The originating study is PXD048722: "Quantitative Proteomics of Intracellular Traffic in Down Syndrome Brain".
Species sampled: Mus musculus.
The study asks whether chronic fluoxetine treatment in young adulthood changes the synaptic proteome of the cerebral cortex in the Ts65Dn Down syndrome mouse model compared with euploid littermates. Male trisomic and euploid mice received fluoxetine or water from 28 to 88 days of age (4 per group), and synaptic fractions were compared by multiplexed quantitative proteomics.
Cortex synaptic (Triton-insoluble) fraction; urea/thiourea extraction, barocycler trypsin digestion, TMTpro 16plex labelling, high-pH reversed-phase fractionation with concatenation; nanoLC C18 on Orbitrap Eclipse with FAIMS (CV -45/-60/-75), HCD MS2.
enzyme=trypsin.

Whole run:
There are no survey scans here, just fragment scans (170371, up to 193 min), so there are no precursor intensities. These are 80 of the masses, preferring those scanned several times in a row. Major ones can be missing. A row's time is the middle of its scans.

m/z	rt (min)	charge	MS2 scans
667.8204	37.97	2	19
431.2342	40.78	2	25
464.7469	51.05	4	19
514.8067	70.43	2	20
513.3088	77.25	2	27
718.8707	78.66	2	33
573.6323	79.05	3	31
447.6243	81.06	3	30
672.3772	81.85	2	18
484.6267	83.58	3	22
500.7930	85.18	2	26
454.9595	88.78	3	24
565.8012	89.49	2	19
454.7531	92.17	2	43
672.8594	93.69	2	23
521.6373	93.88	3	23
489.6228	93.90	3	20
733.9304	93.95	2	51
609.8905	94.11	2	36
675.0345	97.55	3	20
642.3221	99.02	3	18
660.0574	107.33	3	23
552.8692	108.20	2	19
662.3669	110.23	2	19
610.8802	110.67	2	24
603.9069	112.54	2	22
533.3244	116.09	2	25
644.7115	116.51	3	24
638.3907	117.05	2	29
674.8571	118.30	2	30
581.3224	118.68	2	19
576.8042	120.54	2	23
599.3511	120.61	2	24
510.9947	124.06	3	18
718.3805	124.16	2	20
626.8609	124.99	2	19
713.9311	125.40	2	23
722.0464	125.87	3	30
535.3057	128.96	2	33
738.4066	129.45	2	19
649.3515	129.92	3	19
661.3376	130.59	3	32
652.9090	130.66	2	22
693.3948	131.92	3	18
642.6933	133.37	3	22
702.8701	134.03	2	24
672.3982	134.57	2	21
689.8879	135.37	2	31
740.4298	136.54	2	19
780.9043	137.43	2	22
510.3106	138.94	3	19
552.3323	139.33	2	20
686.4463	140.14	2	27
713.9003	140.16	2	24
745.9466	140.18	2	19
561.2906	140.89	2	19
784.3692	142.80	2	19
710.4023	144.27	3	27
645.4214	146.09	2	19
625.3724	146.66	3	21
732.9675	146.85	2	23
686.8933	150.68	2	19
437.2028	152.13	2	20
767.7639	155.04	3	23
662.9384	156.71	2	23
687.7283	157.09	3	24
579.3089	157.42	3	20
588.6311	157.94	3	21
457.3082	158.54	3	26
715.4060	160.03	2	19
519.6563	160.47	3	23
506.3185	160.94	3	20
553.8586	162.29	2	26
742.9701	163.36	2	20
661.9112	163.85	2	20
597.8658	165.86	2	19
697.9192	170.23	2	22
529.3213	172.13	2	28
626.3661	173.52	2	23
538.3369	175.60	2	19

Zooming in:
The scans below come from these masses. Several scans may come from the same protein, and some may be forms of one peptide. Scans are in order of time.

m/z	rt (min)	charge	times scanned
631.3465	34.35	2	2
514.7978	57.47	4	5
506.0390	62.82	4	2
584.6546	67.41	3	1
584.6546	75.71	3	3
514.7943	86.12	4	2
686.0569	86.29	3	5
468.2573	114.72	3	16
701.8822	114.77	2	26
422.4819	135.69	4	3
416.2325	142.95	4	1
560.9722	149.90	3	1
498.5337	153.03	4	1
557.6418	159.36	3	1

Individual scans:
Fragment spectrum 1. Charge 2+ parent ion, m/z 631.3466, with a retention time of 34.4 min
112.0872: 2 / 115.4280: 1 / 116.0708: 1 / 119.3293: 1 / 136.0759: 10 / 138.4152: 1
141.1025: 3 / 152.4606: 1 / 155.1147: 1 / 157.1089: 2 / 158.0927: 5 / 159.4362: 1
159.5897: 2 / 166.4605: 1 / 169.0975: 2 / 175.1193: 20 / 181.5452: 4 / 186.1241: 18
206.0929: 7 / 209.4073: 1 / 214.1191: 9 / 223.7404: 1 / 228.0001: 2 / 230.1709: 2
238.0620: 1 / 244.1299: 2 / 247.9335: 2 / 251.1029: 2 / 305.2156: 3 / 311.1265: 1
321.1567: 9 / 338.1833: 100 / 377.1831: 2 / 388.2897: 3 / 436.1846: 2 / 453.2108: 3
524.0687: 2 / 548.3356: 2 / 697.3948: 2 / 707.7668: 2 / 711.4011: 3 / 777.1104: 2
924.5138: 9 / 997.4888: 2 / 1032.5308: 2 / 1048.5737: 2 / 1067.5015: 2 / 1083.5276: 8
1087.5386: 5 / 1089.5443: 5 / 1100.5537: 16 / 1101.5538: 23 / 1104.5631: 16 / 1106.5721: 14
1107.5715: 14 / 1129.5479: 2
What it could be:
1) NVYK[+304.2071]DYR: highly likely, 95%
Fragment annotation:
  175.1193 y1
  338.1833 y2
  453.2108 y3
  1048.5737 y5
  214.1191 b2
  377.1831 b3
  924.5138 b5
  157.1089 y1-H2O
  158.0927 y1-NH3
  321.1567 y2-NH3
  436.1846 y3-NH3
  186.1241 a2
  548.3356 K[+304.2071]D internal
  711.4011 YK[+304.2071]D internal
  112.0872 imm. R-NH3
  136.0759 imm. Y
  305.2156 intact tag

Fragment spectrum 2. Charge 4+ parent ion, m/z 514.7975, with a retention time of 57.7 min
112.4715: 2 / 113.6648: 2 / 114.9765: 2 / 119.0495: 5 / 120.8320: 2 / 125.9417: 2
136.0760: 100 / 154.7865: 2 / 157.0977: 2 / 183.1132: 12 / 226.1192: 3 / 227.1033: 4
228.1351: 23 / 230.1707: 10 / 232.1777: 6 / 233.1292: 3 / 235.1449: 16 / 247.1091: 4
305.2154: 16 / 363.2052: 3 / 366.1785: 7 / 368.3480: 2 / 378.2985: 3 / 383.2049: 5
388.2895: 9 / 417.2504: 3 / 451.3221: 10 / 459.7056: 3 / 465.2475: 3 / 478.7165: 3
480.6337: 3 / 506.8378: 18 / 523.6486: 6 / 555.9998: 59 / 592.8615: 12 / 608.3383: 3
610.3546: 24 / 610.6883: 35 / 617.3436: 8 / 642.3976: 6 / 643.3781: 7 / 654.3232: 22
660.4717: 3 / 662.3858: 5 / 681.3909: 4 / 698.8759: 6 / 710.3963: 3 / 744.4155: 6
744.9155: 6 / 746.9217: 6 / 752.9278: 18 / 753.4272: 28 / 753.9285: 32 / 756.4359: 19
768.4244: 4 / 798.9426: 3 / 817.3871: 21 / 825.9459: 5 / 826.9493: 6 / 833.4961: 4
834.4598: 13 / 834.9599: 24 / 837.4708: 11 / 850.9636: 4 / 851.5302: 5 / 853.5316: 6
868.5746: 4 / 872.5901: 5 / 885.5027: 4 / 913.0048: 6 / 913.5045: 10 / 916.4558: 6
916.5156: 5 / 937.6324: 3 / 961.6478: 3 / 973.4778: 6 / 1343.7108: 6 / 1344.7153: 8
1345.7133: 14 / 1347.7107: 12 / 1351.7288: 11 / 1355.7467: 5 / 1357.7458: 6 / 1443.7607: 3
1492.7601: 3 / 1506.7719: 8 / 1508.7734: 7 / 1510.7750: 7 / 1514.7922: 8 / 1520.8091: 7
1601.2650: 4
What it could be:
1) AGVYPERVGDK[+304.2071]EK[+304.2071]: almost certain, 99%
Fragment annotation:
  451.3221 y1
  506.8378 y3^2+
  592.8615 y5^2+
  642.3976 y6^2+
  480.6337 y7^3+
  523.6486 y8^3+
  833.4961 y9^2+
  555.9998 y9^3+
  610.3546 y10^3+
  643.3781 y11^3+
  662.3858 y12^3+
  228.1351 b3
  465.2475 b9^2+
  383.2049 PER internal
  654.3232 PERVGD internal
  136.0760 imm. Y
  305.2154 intact tag
  610.6883 y10^3+ iso1

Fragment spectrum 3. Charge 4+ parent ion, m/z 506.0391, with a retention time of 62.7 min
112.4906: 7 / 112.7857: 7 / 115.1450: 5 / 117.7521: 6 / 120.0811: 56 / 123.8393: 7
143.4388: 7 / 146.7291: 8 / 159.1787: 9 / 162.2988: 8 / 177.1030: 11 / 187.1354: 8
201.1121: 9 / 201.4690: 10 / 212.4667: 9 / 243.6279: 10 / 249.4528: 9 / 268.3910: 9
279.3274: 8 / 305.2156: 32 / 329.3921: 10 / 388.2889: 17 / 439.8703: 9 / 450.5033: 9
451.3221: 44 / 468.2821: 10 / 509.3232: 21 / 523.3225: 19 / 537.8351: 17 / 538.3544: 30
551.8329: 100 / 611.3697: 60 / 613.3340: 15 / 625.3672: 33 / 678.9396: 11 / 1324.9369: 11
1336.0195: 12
What it could be:
1) LRDVEK[+304.2071]GFM[+15.9949]SSK[+304.2071]: almost certain, 99%
Fragment annotation:
  451.3221 y1
  538.3544 y2
  613.3340 b5
  523.3225 b6^2+
  551.8329 b7^2+
  625.3672 b8^2+
  120.0811 imm. F
  305.2156 intact tag

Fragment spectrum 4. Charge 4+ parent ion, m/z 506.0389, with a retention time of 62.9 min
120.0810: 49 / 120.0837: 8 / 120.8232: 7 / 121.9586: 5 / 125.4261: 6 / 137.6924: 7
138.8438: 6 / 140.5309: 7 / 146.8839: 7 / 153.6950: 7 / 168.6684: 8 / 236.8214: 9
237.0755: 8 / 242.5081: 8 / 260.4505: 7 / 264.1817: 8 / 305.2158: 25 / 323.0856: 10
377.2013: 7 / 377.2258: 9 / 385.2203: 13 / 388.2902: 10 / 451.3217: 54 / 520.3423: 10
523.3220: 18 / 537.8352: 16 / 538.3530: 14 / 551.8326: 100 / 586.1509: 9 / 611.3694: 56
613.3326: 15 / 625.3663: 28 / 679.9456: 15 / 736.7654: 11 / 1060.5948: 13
Same precursor as scan 3 and at about the same time. Shared peaks include that scan's b5, b6^2+, b7^2+, b8^2+, y1 and y2.
What it could be:
1) LRDVEK[+304.2071]GFM[+15.9949]SSK[+304.2071]: almost certain, 99%
Fragment annotation:
  451.3217 y1
  538.3530 y2
  385.2203 b3
  613.3326 b5
  523.3220 b6^2+
  551.8326 b7^2+
  625.3663 b8^2+
  520.3423 y2-H2O
  120.0810 imm. F
  305.2158 intact tag

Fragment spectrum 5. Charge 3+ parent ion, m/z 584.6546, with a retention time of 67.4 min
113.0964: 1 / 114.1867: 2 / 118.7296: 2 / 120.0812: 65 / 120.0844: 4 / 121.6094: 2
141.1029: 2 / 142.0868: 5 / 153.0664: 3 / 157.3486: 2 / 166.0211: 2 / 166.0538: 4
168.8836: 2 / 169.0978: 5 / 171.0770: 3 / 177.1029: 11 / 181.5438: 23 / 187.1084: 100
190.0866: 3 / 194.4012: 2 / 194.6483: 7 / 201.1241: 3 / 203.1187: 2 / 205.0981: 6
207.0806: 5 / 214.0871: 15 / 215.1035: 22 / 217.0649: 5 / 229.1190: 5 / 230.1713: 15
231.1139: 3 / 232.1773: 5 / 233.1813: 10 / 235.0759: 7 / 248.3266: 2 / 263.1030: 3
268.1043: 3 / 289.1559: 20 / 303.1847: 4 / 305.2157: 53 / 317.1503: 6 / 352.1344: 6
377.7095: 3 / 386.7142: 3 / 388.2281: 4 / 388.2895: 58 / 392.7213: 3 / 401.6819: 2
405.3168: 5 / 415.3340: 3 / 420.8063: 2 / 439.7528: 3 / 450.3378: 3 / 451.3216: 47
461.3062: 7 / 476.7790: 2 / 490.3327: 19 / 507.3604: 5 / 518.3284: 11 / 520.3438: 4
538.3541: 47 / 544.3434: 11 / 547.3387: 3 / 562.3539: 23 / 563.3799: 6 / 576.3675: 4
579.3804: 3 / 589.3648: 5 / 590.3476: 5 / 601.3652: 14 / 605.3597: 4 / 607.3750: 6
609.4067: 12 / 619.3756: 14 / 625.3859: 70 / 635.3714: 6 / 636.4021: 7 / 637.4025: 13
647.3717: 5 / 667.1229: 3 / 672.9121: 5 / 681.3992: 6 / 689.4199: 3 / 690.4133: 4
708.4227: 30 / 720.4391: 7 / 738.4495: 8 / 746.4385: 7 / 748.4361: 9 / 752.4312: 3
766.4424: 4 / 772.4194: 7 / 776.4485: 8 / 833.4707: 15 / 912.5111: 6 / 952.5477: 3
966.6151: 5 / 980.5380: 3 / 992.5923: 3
What it could be:
1) DVEK[+304.2071]GFM[+15.9949]SSK[+304.2071]: almost certain, 99%
Fragment annotation:
  451.3216 y1
  538.3541 y2
  625.3859 y3
  772.4194 y4
  386.7142 y4^2+
  215.1035 b2
  776.4485 b4
  833.4707 b5
  980.5380 b6
  520.3438 y2-H2O
  607.3750 y3-H2O
  708.4227 y4-CH4SO
  377.7095 y4-H2O^2+
  912.5111 y6-CH4SO
  187.1084 a2
  952.5477 a6
  352.1344 GFM[+15.9949] internal
  601.3652 EK[+304.2071]G-H2O internal
  619.3756 EK[+304.2071]G internal
  637.4025 K[+304.2071]GF internal
  766.4424 EK[+304.2071]GF internal
  120.0812 imm. F
  305.2157 intact tag

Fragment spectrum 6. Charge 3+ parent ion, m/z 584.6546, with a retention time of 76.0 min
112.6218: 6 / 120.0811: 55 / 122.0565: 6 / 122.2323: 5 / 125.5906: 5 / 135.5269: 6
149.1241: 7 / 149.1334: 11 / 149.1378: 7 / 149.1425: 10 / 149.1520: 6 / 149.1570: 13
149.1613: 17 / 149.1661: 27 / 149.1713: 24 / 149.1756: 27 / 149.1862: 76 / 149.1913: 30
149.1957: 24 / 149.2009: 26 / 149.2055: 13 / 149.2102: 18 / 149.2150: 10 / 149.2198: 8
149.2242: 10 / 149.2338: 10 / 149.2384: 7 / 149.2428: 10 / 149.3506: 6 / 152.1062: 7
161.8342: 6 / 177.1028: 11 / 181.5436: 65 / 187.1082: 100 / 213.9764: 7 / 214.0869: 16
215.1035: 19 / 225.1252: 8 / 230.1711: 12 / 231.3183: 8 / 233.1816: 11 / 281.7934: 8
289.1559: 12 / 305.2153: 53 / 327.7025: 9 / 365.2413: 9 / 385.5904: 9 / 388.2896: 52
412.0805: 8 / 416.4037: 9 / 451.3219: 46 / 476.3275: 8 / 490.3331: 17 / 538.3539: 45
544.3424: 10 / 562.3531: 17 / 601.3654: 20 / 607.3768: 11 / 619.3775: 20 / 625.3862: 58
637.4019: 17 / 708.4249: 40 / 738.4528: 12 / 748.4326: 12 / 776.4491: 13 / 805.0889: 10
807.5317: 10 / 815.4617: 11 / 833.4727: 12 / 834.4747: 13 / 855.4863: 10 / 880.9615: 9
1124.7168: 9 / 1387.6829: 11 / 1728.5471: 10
The same precursor as scan 5, but 9 min later. The peaks in common include that scan's b2, b4, b5, y1, y2 and y3.
What it could be:
1) DVEK[+304.2071]GFM[+15.9949]SSK[+304.2071]: almost certain, 99%
Fragment annotation:
  451.3219 y1
  538.3539 y2
  625.3862 y3
  215.1035 b2
  776.4491 b4
  833.4727 b5
  607.3768 y3-H2O
  708.4249 y4-CH4SO
  815.4617 b5-H2O
  187.1082 a2
  601.3654 EK[+304.2071]G-H2O internal
  619.3775 EK[+304.2071]G internal
  637.4019 K[+304.2071]GF internal
  120.0811 imm. F
  305.2153 intact tag
  834.4747 b5 iso1

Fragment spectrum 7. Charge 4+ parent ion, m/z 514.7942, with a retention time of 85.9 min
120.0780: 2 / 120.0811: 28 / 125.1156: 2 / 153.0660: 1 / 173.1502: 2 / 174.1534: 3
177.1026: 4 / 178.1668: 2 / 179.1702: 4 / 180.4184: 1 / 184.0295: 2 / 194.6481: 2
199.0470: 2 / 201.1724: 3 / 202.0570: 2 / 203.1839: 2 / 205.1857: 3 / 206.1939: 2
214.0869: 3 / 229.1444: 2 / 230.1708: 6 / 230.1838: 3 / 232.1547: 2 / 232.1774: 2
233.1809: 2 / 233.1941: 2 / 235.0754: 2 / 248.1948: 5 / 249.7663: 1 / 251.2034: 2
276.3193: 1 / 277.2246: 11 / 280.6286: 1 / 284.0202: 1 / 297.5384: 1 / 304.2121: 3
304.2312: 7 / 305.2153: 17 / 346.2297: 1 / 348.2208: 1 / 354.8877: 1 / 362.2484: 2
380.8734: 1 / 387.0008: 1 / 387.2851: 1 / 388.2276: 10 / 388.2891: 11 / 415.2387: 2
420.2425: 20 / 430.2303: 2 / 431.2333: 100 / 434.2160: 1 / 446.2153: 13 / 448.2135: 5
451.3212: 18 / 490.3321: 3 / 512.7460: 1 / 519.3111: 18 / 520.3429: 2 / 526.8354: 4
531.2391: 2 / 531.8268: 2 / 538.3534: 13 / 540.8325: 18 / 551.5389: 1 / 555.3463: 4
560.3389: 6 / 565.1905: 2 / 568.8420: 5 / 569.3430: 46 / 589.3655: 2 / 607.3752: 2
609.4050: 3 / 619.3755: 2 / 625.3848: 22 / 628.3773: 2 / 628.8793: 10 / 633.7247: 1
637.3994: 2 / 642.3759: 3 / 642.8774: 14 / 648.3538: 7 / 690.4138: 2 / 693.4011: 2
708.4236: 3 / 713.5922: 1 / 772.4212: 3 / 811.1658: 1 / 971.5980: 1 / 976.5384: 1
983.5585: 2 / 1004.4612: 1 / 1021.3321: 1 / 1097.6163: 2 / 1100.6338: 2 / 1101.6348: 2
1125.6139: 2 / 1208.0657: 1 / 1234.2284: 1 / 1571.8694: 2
Relative to scan 5, this peptide measures about 304.21 Da heavier. Recurring here: that scan's y1, y2, y3 and y4. Shifted by that mass: that scan's b2 to 519.3111.
What it could be:
1) [+304.2071]-DVEK[+304.2071]GFM[+15.9949]SSK[+304.2071]: almost certain, 99%
Fragment annotation:
  451.3212 y1
  538.3534 y2
  625.3848 y3
  772.4212 y4
  420.2425 b1
  519.3111 b2
  648.3538 b3
  540.8325 b4^2+
  569.3430 b5^2+
  642.8774 b6^2+
  520.3429 y2-H2O
  607.3752 y3-H2O
  708.4236 y4-CH4SO
  531.8268 b4-H2O^2+
  560.3389 b5-H2O^2+
  619.3755 EK[+304.2071]G internal
  637.3994 K[+304.2071]GF internal
  120.0811 imm. F
  305.2153 intact tag

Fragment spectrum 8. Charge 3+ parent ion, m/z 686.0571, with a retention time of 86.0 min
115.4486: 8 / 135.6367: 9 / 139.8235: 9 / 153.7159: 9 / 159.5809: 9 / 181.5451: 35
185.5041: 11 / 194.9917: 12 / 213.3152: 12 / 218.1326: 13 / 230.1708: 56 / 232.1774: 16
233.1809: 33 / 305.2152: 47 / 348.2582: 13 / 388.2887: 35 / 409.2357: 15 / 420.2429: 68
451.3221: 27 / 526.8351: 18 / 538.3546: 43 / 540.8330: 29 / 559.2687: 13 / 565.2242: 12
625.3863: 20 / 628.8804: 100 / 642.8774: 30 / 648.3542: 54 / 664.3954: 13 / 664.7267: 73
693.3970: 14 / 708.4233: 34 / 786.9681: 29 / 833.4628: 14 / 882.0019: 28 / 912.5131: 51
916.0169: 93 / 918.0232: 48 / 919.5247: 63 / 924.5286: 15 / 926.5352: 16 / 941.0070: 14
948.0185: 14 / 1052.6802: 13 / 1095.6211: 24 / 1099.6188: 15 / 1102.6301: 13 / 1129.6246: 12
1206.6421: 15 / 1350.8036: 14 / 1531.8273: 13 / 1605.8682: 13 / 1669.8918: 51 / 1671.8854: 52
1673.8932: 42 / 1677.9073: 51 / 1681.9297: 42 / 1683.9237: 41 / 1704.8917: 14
Same neutral mass as scan 7, in a different charge state and at about the same time. Shared peaks include that scan's b1, b3, b4^2+, b6^2+, y1, y2 and y3.
What it could be:
1) [+304.2071]-DVEK[+304.2071]GFM[+15.9949]SSK[+304.2071]: almost certain, 99%
Fragment annotation:
  451.3221 y1
  538.3546 y2
  625.3863 y3
  420.2429 b1
  648.3542 b3
  540.8330 b4^2+
  642.8774 b6^2+
  708.4233 y4-CH4SO
  912.5131 y6-CH4SO
  664.7267 p-CH4SO^3+
  305.2152 intact tag

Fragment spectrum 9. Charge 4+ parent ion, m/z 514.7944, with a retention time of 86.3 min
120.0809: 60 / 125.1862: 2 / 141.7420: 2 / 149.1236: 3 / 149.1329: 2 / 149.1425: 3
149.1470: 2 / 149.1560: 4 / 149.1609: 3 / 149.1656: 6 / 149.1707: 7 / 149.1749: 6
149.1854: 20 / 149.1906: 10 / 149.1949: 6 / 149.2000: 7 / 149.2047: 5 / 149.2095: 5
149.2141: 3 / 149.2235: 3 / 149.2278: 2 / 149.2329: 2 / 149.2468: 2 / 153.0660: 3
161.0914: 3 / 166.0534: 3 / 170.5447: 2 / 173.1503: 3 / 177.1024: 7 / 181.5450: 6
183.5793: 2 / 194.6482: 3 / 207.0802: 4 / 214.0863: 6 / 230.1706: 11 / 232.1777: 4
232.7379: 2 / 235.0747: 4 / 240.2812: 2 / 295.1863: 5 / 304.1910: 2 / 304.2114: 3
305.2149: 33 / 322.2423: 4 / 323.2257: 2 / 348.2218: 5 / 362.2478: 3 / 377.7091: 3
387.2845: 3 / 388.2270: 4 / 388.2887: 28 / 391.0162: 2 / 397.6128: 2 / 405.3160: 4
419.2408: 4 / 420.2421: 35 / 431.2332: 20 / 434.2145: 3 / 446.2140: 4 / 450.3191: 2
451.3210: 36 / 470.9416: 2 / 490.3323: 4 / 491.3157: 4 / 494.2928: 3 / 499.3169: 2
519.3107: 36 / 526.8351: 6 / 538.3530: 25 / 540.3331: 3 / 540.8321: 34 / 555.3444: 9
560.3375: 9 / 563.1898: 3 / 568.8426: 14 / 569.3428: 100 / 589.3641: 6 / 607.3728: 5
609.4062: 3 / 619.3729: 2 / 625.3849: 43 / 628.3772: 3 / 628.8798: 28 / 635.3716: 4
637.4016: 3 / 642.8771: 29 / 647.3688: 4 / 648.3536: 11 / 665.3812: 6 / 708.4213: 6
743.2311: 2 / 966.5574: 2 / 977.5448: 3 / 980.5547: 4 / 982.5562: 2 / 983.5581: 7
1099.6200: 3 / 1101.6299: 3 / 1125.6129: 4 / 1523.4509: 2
Same precursor as scan 7 and at about the same time. Shared peaks include that scan's b2, b3, b4^2+, b5^2+, b6^2+, y1, y2 and y3.
What it could be:
1) [+304.2071]-DVEK[+304.2071]GFM[+15.9949]SSK[+304.2071]: almost certain, 99%
Fragment annotation:
  451.3210 y1
  538.3530 y2
  625.3849 y3
  420.2421 b1
  519.3107 b2
  648.3536 b3
  540.8321 b4^2+
  569.3428 b5^2+
  642.8771 b6^2+
  607.3728 y3-H2O
  304.1910 y3-H2O^2+
  708.4213 y4-CH4SO
  377.7091 y4-H2O^2+
  560.3375 b5-H2O^2+
  491.3157 a2
  207.0802 M[+15.9949]S-CO internal
  235.0747 M[+15.9949]S internal
  490.3323 K[+304.2071]G internal
  619.3729 EK[+304.2071]G internal
  637.4016 K[+304.2071]GF internal
  120.0809 imm. F
  305.2149 intact tag

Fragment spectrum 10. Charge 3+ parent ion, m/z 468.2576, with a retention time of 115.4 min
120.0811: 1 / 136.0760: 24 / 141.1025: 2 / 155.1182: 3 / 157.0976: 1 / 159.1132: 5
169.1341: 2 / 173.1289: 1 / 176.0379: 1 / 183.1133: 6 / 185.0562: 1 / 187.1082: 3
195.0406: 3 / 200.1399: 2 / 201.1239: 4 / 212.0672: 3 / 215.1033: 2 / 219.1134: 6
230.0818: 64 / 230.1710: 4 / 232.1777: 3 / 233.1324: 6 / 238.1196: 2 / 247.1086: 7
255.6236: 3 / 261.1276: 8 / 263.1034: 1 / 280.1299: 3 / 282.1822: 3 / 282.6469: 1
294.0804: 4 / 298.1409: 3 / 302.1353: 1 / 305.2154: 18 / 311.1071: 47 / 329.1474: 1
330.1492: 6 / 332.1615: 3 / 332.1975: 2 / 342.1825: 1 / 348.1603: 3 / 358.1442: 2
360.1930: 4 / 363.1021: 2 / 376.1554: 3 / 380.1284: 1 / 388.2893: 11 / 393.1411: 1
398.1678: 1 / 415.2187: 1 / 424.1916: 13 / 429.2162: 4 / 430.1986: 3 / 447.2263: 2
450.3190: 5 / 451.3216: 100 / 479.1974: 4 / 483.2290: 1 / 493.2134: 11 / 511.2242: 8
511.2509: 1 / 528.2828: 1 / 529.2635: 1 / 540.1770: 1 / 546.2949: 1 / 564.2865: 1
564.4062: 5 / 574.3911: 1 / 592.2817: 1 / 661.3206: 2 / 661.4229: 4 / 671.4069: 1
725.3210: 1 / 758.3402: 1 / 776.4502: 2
What it could be:
1) YM[+15.9949]LSVDNLK[+304.2071]: almost certain, 99%
Fragment annotation:
  451.3216 y1
  564.4062 y2
  311.1071 b2
  424.1916 b3
  511.2242 b4
  725.3210 b6
  661.4229 y3-NH3
  776.4502 y4-NH3
  247.1086 b2-CH4SO
  360.1930 b3-CH4SO
  447.2263 b4-CH4SO
  493.2134 b4-H2O
  546.2949 b5-CH4SO
  592.2817 b5-H2O
  661.3206 b6-CH4SO
  483.2290 a4
  159.1132 SV-CO internal
  173.1289 LS-CO internal
  183.1133 LS-H2O internal
  187.1082 SV internal
  201.1239 LS internal
  215.1033 VD internal
  233.1324 M[+15.9949]L-CO internal
  261.1276 M[+15.9949]L internal
  302.1353 SVD internal
  329.1474 VDN internal
  330.1492 M[+15.9949]LS-H2O internal
  348.1603 M[+15.9949]LS internal
  415.2187 LSVD internal
  136.0760 imm. Y
  305.2154 intact tag

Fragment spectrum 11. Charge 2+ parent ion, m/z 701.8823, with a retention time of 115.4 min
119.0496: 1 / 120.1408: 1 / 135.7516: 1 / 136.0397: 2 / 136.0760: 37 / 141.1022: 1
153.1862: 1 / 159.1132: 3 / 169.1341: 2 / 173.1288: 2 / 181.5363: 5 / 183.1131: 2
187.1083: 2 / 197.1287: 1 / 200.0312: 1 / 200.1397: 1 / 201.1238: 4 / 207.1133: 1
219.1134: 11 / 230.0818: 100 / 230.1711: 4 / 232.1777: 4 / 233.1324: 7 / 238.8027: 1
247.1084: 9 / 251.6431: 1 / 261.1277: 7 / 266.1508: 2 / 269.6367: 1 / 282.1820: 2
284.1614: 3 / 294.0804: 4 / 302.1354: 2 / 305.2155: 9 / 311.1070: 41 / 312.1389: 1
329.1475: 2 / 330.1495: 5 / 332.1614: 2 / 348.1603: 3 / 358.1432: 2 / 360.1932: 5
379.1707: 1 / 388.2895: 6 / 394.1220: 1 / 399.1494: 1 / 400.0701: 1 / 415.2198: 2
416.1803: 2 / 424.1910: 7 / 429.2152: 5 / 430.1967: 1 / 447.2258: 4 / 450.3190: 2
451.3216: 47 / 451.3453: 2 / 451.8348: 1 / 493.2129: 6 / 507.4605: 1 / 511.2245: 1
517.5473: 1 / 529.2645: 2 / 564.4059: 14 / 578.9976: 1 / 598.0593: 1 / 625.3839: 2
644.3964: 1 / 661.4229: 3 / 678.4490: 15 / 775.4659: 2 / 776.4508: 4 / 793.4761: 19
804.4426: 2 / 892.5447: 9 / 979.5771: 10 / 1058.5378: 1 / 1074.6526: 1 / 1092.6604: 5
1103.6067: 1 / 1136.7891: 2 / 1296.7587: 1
The same neutral mass as scan 10, at another charge and at about the same time. Shared peaks include that scan's b2, b3, b4, y1 and y2.
What it could be:
1) YM[+15.9949]LSVDNLK[+304.2071]: almost certain, 99%
Fragment annotation:
  451.3216 y1
  564.4059 y2
  678.4490 y3
  793.4761 y4
  892.5447 y5
  979.5771 y6
  1092.6604 y7
  311.1070 b2
  424.1910 b3
  511.2245 b4
  661.4229 y3-NH3
  775.4659 y4-H2O
  776.4508 y4-NH3
  1074.6526 y7-H2O
  247.1084 b2-CH4SO
  360.1932 b3-CH4SO
  447.2258 b4-CH4SO
  493.2129 b4-H2O
  159.1132 SV-CO internal
  173.1288 LS-CO internal
  183.1131 LS-H2O internal
  187.1083 SV internal
  201.1238 LS internal
  233.1324 M[+15.9949]L-CO internal
  261.1277 M[+15.9949]L internal
  302.1354 SVD internal
  329.1475 VDN internal
  330.1495 M[+15.9949]LS-H2O internal
  348.1603 M[+15.9949]LS internal
  415.2198 LSVD internal
  416.1803 SVDN internal
  136.0760 imm. Y
  305.2155 intact tag

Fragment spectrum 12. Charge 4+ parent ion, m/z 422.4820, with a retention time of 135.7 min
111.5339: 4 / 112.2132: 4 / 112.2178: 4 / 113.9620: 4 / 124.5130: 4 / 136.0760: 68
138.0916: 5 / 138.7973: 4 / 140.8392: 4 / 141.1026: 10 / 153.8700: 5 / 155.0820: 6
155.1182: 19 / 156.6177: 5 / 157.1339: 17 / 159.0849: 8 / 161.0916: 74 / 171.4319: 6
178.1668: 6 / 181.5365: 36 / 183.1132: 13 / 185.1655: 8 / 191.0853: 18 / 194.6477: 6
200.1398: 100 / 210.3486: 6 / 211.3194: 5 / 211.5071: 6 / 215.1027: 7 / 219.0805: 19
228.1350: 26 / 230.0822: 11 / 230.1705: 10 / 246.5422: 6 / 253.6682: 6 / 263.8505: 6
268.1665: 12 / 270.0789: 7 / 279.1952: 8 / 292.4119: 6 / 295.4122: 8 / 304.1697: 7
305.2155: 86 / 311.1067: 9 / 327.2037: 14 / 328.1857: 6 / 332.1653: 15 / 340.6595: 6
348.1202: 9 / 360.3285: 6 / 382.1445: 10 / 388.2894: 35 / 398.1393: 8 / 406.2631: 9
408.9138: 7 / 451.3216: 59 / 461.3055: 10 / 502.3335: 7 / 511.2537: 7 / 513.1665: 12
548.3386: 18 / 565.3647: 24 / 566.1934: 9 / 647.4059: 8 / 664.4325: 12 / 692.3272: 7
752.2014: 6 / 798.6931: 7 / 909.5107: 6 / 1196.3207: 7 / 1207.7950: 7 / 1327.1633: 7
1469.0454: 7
What it could be:
1) NLVDSYM[+15.9949]AIVNK[+304.2071]: almost certain, 99%
Fragment annotation:
  451.3216 y1
  565.3647 y2
  664.4325 y3
  228.1350 b2
  327.2037 b3
  692.3272 b6
  548.3386 y2-NH3
  647.4059 y3-NH3
  511.2537 b5-H2O
  200.1398 a2
  328.1857 LVD internal
  332.1653 M[+15.9949]AI internal
  382.1445 YM[+15.9949]A internal
  398.1393 SYM[+15.9949] internal
  513.1665 DSYM[+15.9949] internal
  136.0760 imm. Y
  305.2155 intact tag

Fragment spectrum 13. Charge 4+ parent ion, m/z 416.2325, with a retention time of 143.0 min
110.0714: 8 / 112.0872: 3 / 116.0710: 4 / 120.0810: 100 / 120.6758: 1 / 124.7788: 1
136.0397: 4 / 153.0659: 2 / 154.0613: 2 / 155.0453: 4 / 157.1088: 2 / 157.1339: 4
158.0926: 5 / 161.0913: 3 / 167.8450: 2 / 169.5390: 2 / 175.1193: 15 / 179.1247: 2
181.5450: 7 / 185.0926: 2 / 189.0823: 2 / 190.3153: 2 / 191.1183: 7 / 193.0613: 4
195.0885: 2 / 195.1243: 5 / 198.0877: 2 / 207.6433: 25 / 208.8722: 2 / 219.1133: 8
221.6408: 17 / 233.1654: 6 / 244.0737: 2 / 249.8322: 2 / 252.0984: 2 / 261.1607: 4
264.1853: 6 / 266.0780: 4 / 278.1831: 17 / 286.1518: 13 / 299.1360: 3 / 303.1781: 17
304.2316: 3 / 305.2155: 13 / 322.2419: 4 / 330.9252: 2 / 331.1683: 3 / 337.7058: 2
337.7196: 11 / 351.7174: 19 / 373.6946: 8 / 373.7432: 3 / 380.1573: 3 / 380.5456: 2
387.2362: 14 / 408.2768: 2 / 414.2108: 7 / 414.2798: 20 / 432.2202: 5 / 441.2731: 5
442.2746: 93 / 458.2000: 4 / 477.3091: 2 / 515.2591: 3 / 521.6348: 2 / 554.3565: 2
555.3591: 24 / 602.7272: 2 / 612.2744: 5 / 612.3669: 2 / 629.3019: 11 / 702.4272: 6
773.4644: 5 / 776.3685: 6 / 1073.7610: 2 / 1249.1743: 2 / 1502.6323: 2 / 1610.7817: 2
What it could be:
1) [+304.2071]-HIFALFNT[-18.0106]EQR: highly likely, 85%
2) [+304.2071]-HIFALFNTE[-18.0106]QR: less likely, 5%
Same sequence; the site is what is uncertain.
Fragment annotation (first sequence):
  175.1193 y1
  303.1781 y2
  432.2202 y3
  515.2591 y4
  629.3019 y5
  776.3685 y6
  442.2746 b1
  221.6408 b1^2+
  555.3591 b2
  278.1831 b2^2+
  702.4272 b3
  351.7174 b3^2+
  773.4644 b4
  387.2362 b4^2+
  157.1088 y1-H2O
  158.0926 y1-NH3
  286.1518 y2-NH3
  414.2108 y3-H2O
  612.2744 y5-NH3
  414.2798 a1
  191.1183 FA-CO internal
  198.0877 NT[-18.0106] internal
  219.1133 FA internal
  233.1654 IF-CO internal
  261.1607 IF internal
  110.0714 imm. H
  112.0872 imm. R-NH3
  120.0810 imm. F
  305.2155 intact tag

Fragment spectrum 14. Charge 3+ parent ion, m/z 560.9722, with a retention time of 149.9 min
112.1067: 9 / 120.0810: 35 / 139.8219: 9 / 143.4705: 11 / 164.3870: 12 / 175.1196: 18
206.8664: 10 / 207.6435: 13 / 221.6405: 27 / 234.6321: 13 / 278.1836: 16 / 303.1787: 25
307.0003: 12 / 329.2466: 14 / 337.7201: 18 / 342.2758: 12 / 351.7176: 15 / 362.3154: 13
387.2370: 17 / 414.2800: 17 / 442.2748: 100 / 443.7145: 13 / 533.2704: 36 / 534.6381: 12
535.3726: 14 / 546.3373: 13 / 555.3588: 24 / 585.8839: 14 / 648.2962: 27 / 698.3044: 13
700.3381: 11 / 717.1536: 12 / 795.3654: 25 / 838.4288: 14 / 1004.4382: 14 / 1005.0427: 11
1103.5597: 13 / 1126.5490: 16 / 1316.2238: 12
Compared with scan 13, this peptide measures about 18.99 Da heavier. The peaks in common include scan 13's b1, b1^2+, b2, b2^2+, b3^2+, b4^2+, y1 and y2. Shifted by that mass: that scan's y5 to 648.2962, y6 to 795.3654.
What it could be:
1) [+304.2071]-HIFALFN[+0.9840]TEQR: almost certain, 99%
Fragment annotation:
  175.1196 y1
  303.1787 y2
  533.2704 y4
  648.2962 y5
  795.3654 y6
  1126.5490 y9
  442.2748 b1
  221.6405 b1^2+
  555.3588 b2
  278.1836 b2^2+
  351.7176 b3^2+
  387.2370 b4^2+
  414.2800 a1
  120.0810 imm. F

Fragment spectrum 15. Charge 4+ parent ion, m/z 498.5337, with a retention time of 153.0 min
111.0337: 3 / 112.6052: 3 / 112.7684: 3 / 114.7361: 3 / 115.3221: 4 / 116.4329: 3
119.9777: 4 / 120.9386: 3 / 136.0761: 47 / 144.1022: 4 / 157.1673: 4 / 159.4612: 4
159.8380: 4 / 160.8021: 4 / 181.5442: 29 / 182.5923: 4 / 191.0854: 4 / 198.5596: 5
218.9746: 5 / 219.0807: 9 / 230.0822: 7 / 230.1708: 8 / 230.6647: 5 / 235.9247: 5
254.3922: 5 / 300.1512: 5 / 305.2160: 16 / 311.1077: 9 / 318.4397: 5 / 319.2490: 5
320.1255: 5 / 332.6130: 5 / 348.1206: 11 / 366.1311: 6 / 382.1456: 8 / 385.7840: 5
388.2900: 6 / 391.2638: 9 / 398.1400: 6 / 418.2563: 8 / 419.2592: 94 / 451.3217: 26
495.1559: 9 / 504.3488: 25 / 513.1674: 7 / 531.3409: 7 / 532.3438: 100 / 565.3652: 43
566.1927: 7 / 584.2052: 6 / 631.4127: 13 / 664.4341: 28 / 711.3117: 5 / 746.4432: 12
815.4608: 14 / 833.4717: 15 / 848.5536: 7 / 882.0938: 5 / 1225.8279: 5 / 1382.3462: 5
Against scan 12, this peptide measures about 304.21 Da heavier. Recurring here: that scan's y1, y2 and y3. Moved by the same mass: that scan's b2 to 532.3438, b3 to 631.4127.
What it could be:
1) [+304.2071]-NLVDSYM[+15.9949]AIVNK[+304.2071]: almost certain, 99%
Fragment annotation:
  451.3217 y1
  565.3652 y2
  664.4341 y3
  848.5536 y5
  419.2592 b1
  532.3438 b2
  631.4127 b3
  746.4432 b4
  833.4717 b5
  815.4608 b5-H2O
  391.2638 a1
  504.3488 a2
  191.0854 M[+15.9949]A-CO internal
  219.0807 M[+15.9949]A internal
  311.1077 YM[+15.9949] internal
  348.1206 DSY-H2O internal
  366.1311 DSY internal
  382.1456 YM[+15.9949]A internal
  398.1400 SYM[+15.9949] internal
  513.1674 DSYM[+15.9949] internal
  136.0761 imm. Y
  305.2160 intact tag

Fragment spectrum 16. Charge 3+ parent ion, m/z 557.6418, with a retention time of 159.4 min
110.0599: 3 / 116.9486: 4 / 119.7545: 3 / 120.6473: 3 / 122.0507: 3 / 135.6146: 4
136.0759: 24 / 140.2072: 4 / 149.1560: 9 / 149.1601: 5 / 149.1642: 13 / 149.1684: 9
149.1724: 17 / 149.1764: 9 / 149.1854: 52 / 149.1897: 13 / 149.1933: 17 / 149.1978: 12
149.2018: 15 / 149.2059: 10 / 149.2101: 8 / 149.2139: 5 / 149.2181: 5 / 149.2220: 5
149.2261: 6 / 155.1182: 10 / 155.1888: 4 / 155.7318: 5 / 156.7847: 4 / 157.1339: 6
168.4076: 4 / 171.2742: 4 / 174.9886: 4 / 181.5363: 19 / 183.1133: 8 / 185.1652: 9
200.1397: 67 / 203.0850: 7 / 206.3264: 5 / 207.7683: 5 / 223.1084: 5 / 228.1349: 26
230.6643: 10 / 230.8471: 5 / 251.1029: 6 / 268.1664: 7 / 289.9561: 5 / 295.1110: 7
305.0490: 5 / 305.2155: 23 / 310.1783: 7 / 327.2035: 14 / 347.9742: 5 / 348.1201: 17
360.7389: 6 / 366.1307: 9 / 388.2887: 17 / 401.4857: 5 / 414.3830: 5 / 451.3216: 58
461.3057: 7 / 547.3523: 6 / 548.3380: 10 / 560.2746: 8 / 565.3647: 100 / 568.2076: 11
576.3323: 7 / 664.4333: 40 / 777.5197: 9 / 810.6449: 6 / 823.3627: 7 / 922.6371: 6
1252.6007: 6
Relative to scan 12, the neutral mass is about 16.00 Da lighter. The peaks in common include that scan's b2, b3, y1, y2 and y3.
What it could be:
1) NLVDSYMAIVNK[+304.2071]: almost certain, 99%
Fragment annotation:
  451.3216 y1
  565.3647 y2
  664.4333 y3
  777.5197 y4
  228.1349 b2
  327.2035 b3
  823.3627 b7
  547.3523 y2-H2O
  548.3380 y2-NH3
  310.1783 b3-NH3
  200.1397 a2
  203.0850 MA internal
  223.1084 SY-CO internal
  251.1029 SY internal
  295.1110 YM internal
  348.1201 DSY-H2O internal
  366.1307 DSY internal
  136.0759 imm. Y
  305.2155 intact tag

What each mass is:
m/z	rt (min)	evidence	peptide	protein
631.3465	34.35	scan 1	NVYK[+304.2071]DYR	Dnm1 (or a close relative)
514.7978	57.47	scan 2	AGVYPERVGDK[+304.2071]EK[+304.2071]	Dnm1
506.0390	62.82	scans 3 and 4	LRDVEK[+304.2071]GFM[+15.9949]SSK[+304.2071]	Dnm1
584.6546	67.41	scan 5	DVEK[+304.2071]GFM[+15.9949]SSK[+304.2071]	Dnm1 (or a close relative)
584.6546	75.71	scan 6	DVEK[+304.2071]GFM[+15.9949]SSK[+304.2071]	Dnm1 (or a close relative)
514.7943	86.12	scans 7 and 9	[+304.2071]-DVEK[+304.2071]GFM[+15.9949]SSK[+304.2071]	Dnm1 (or a close relative)
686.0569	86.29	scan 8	[+304.2071]-DVEK[+304.2071]GFM[+15.9949]SSK[+304.2071]	Dnm1 (or a close relative)
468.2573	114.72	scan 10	YM[+15.9949]LSVDNLK[+304.2071]	Dnm1
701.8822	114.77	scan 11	YM[+15.9949]LSVDNLK[+304.2071]	Dnm1
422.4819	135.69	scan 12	NLVDSYM[+15.9949]AIVNK[+304.2071]	Dnm1
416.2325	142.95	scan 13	[+304.2071]-HIFALFNT[-18.0106]EQR (site uncertain)	Dnm1
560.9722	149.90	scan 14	[+304.2071]-HIFALFN[+0.9840]TEQR	Dnm1
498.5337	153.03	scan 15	[+304.2071]-NLVDSYM[+15.9949]AIVNK[+304.2071]	Dnm1
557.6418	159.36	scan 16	NLVDSYMAIVNK[+304.2071]	Dnm1

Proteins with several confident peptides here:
- Scans 1, 2, 3, 4, 5, 6, 7, 8, 9, 10, 11, 12, 13, 14, 15 and 16: 7 peptides of Dynamin-1 (Dnm1, P39053). These scans cover residues 563-601, 623-635 and 664-675 of its 867 residues. 2 of the peptides could also come from a close relative.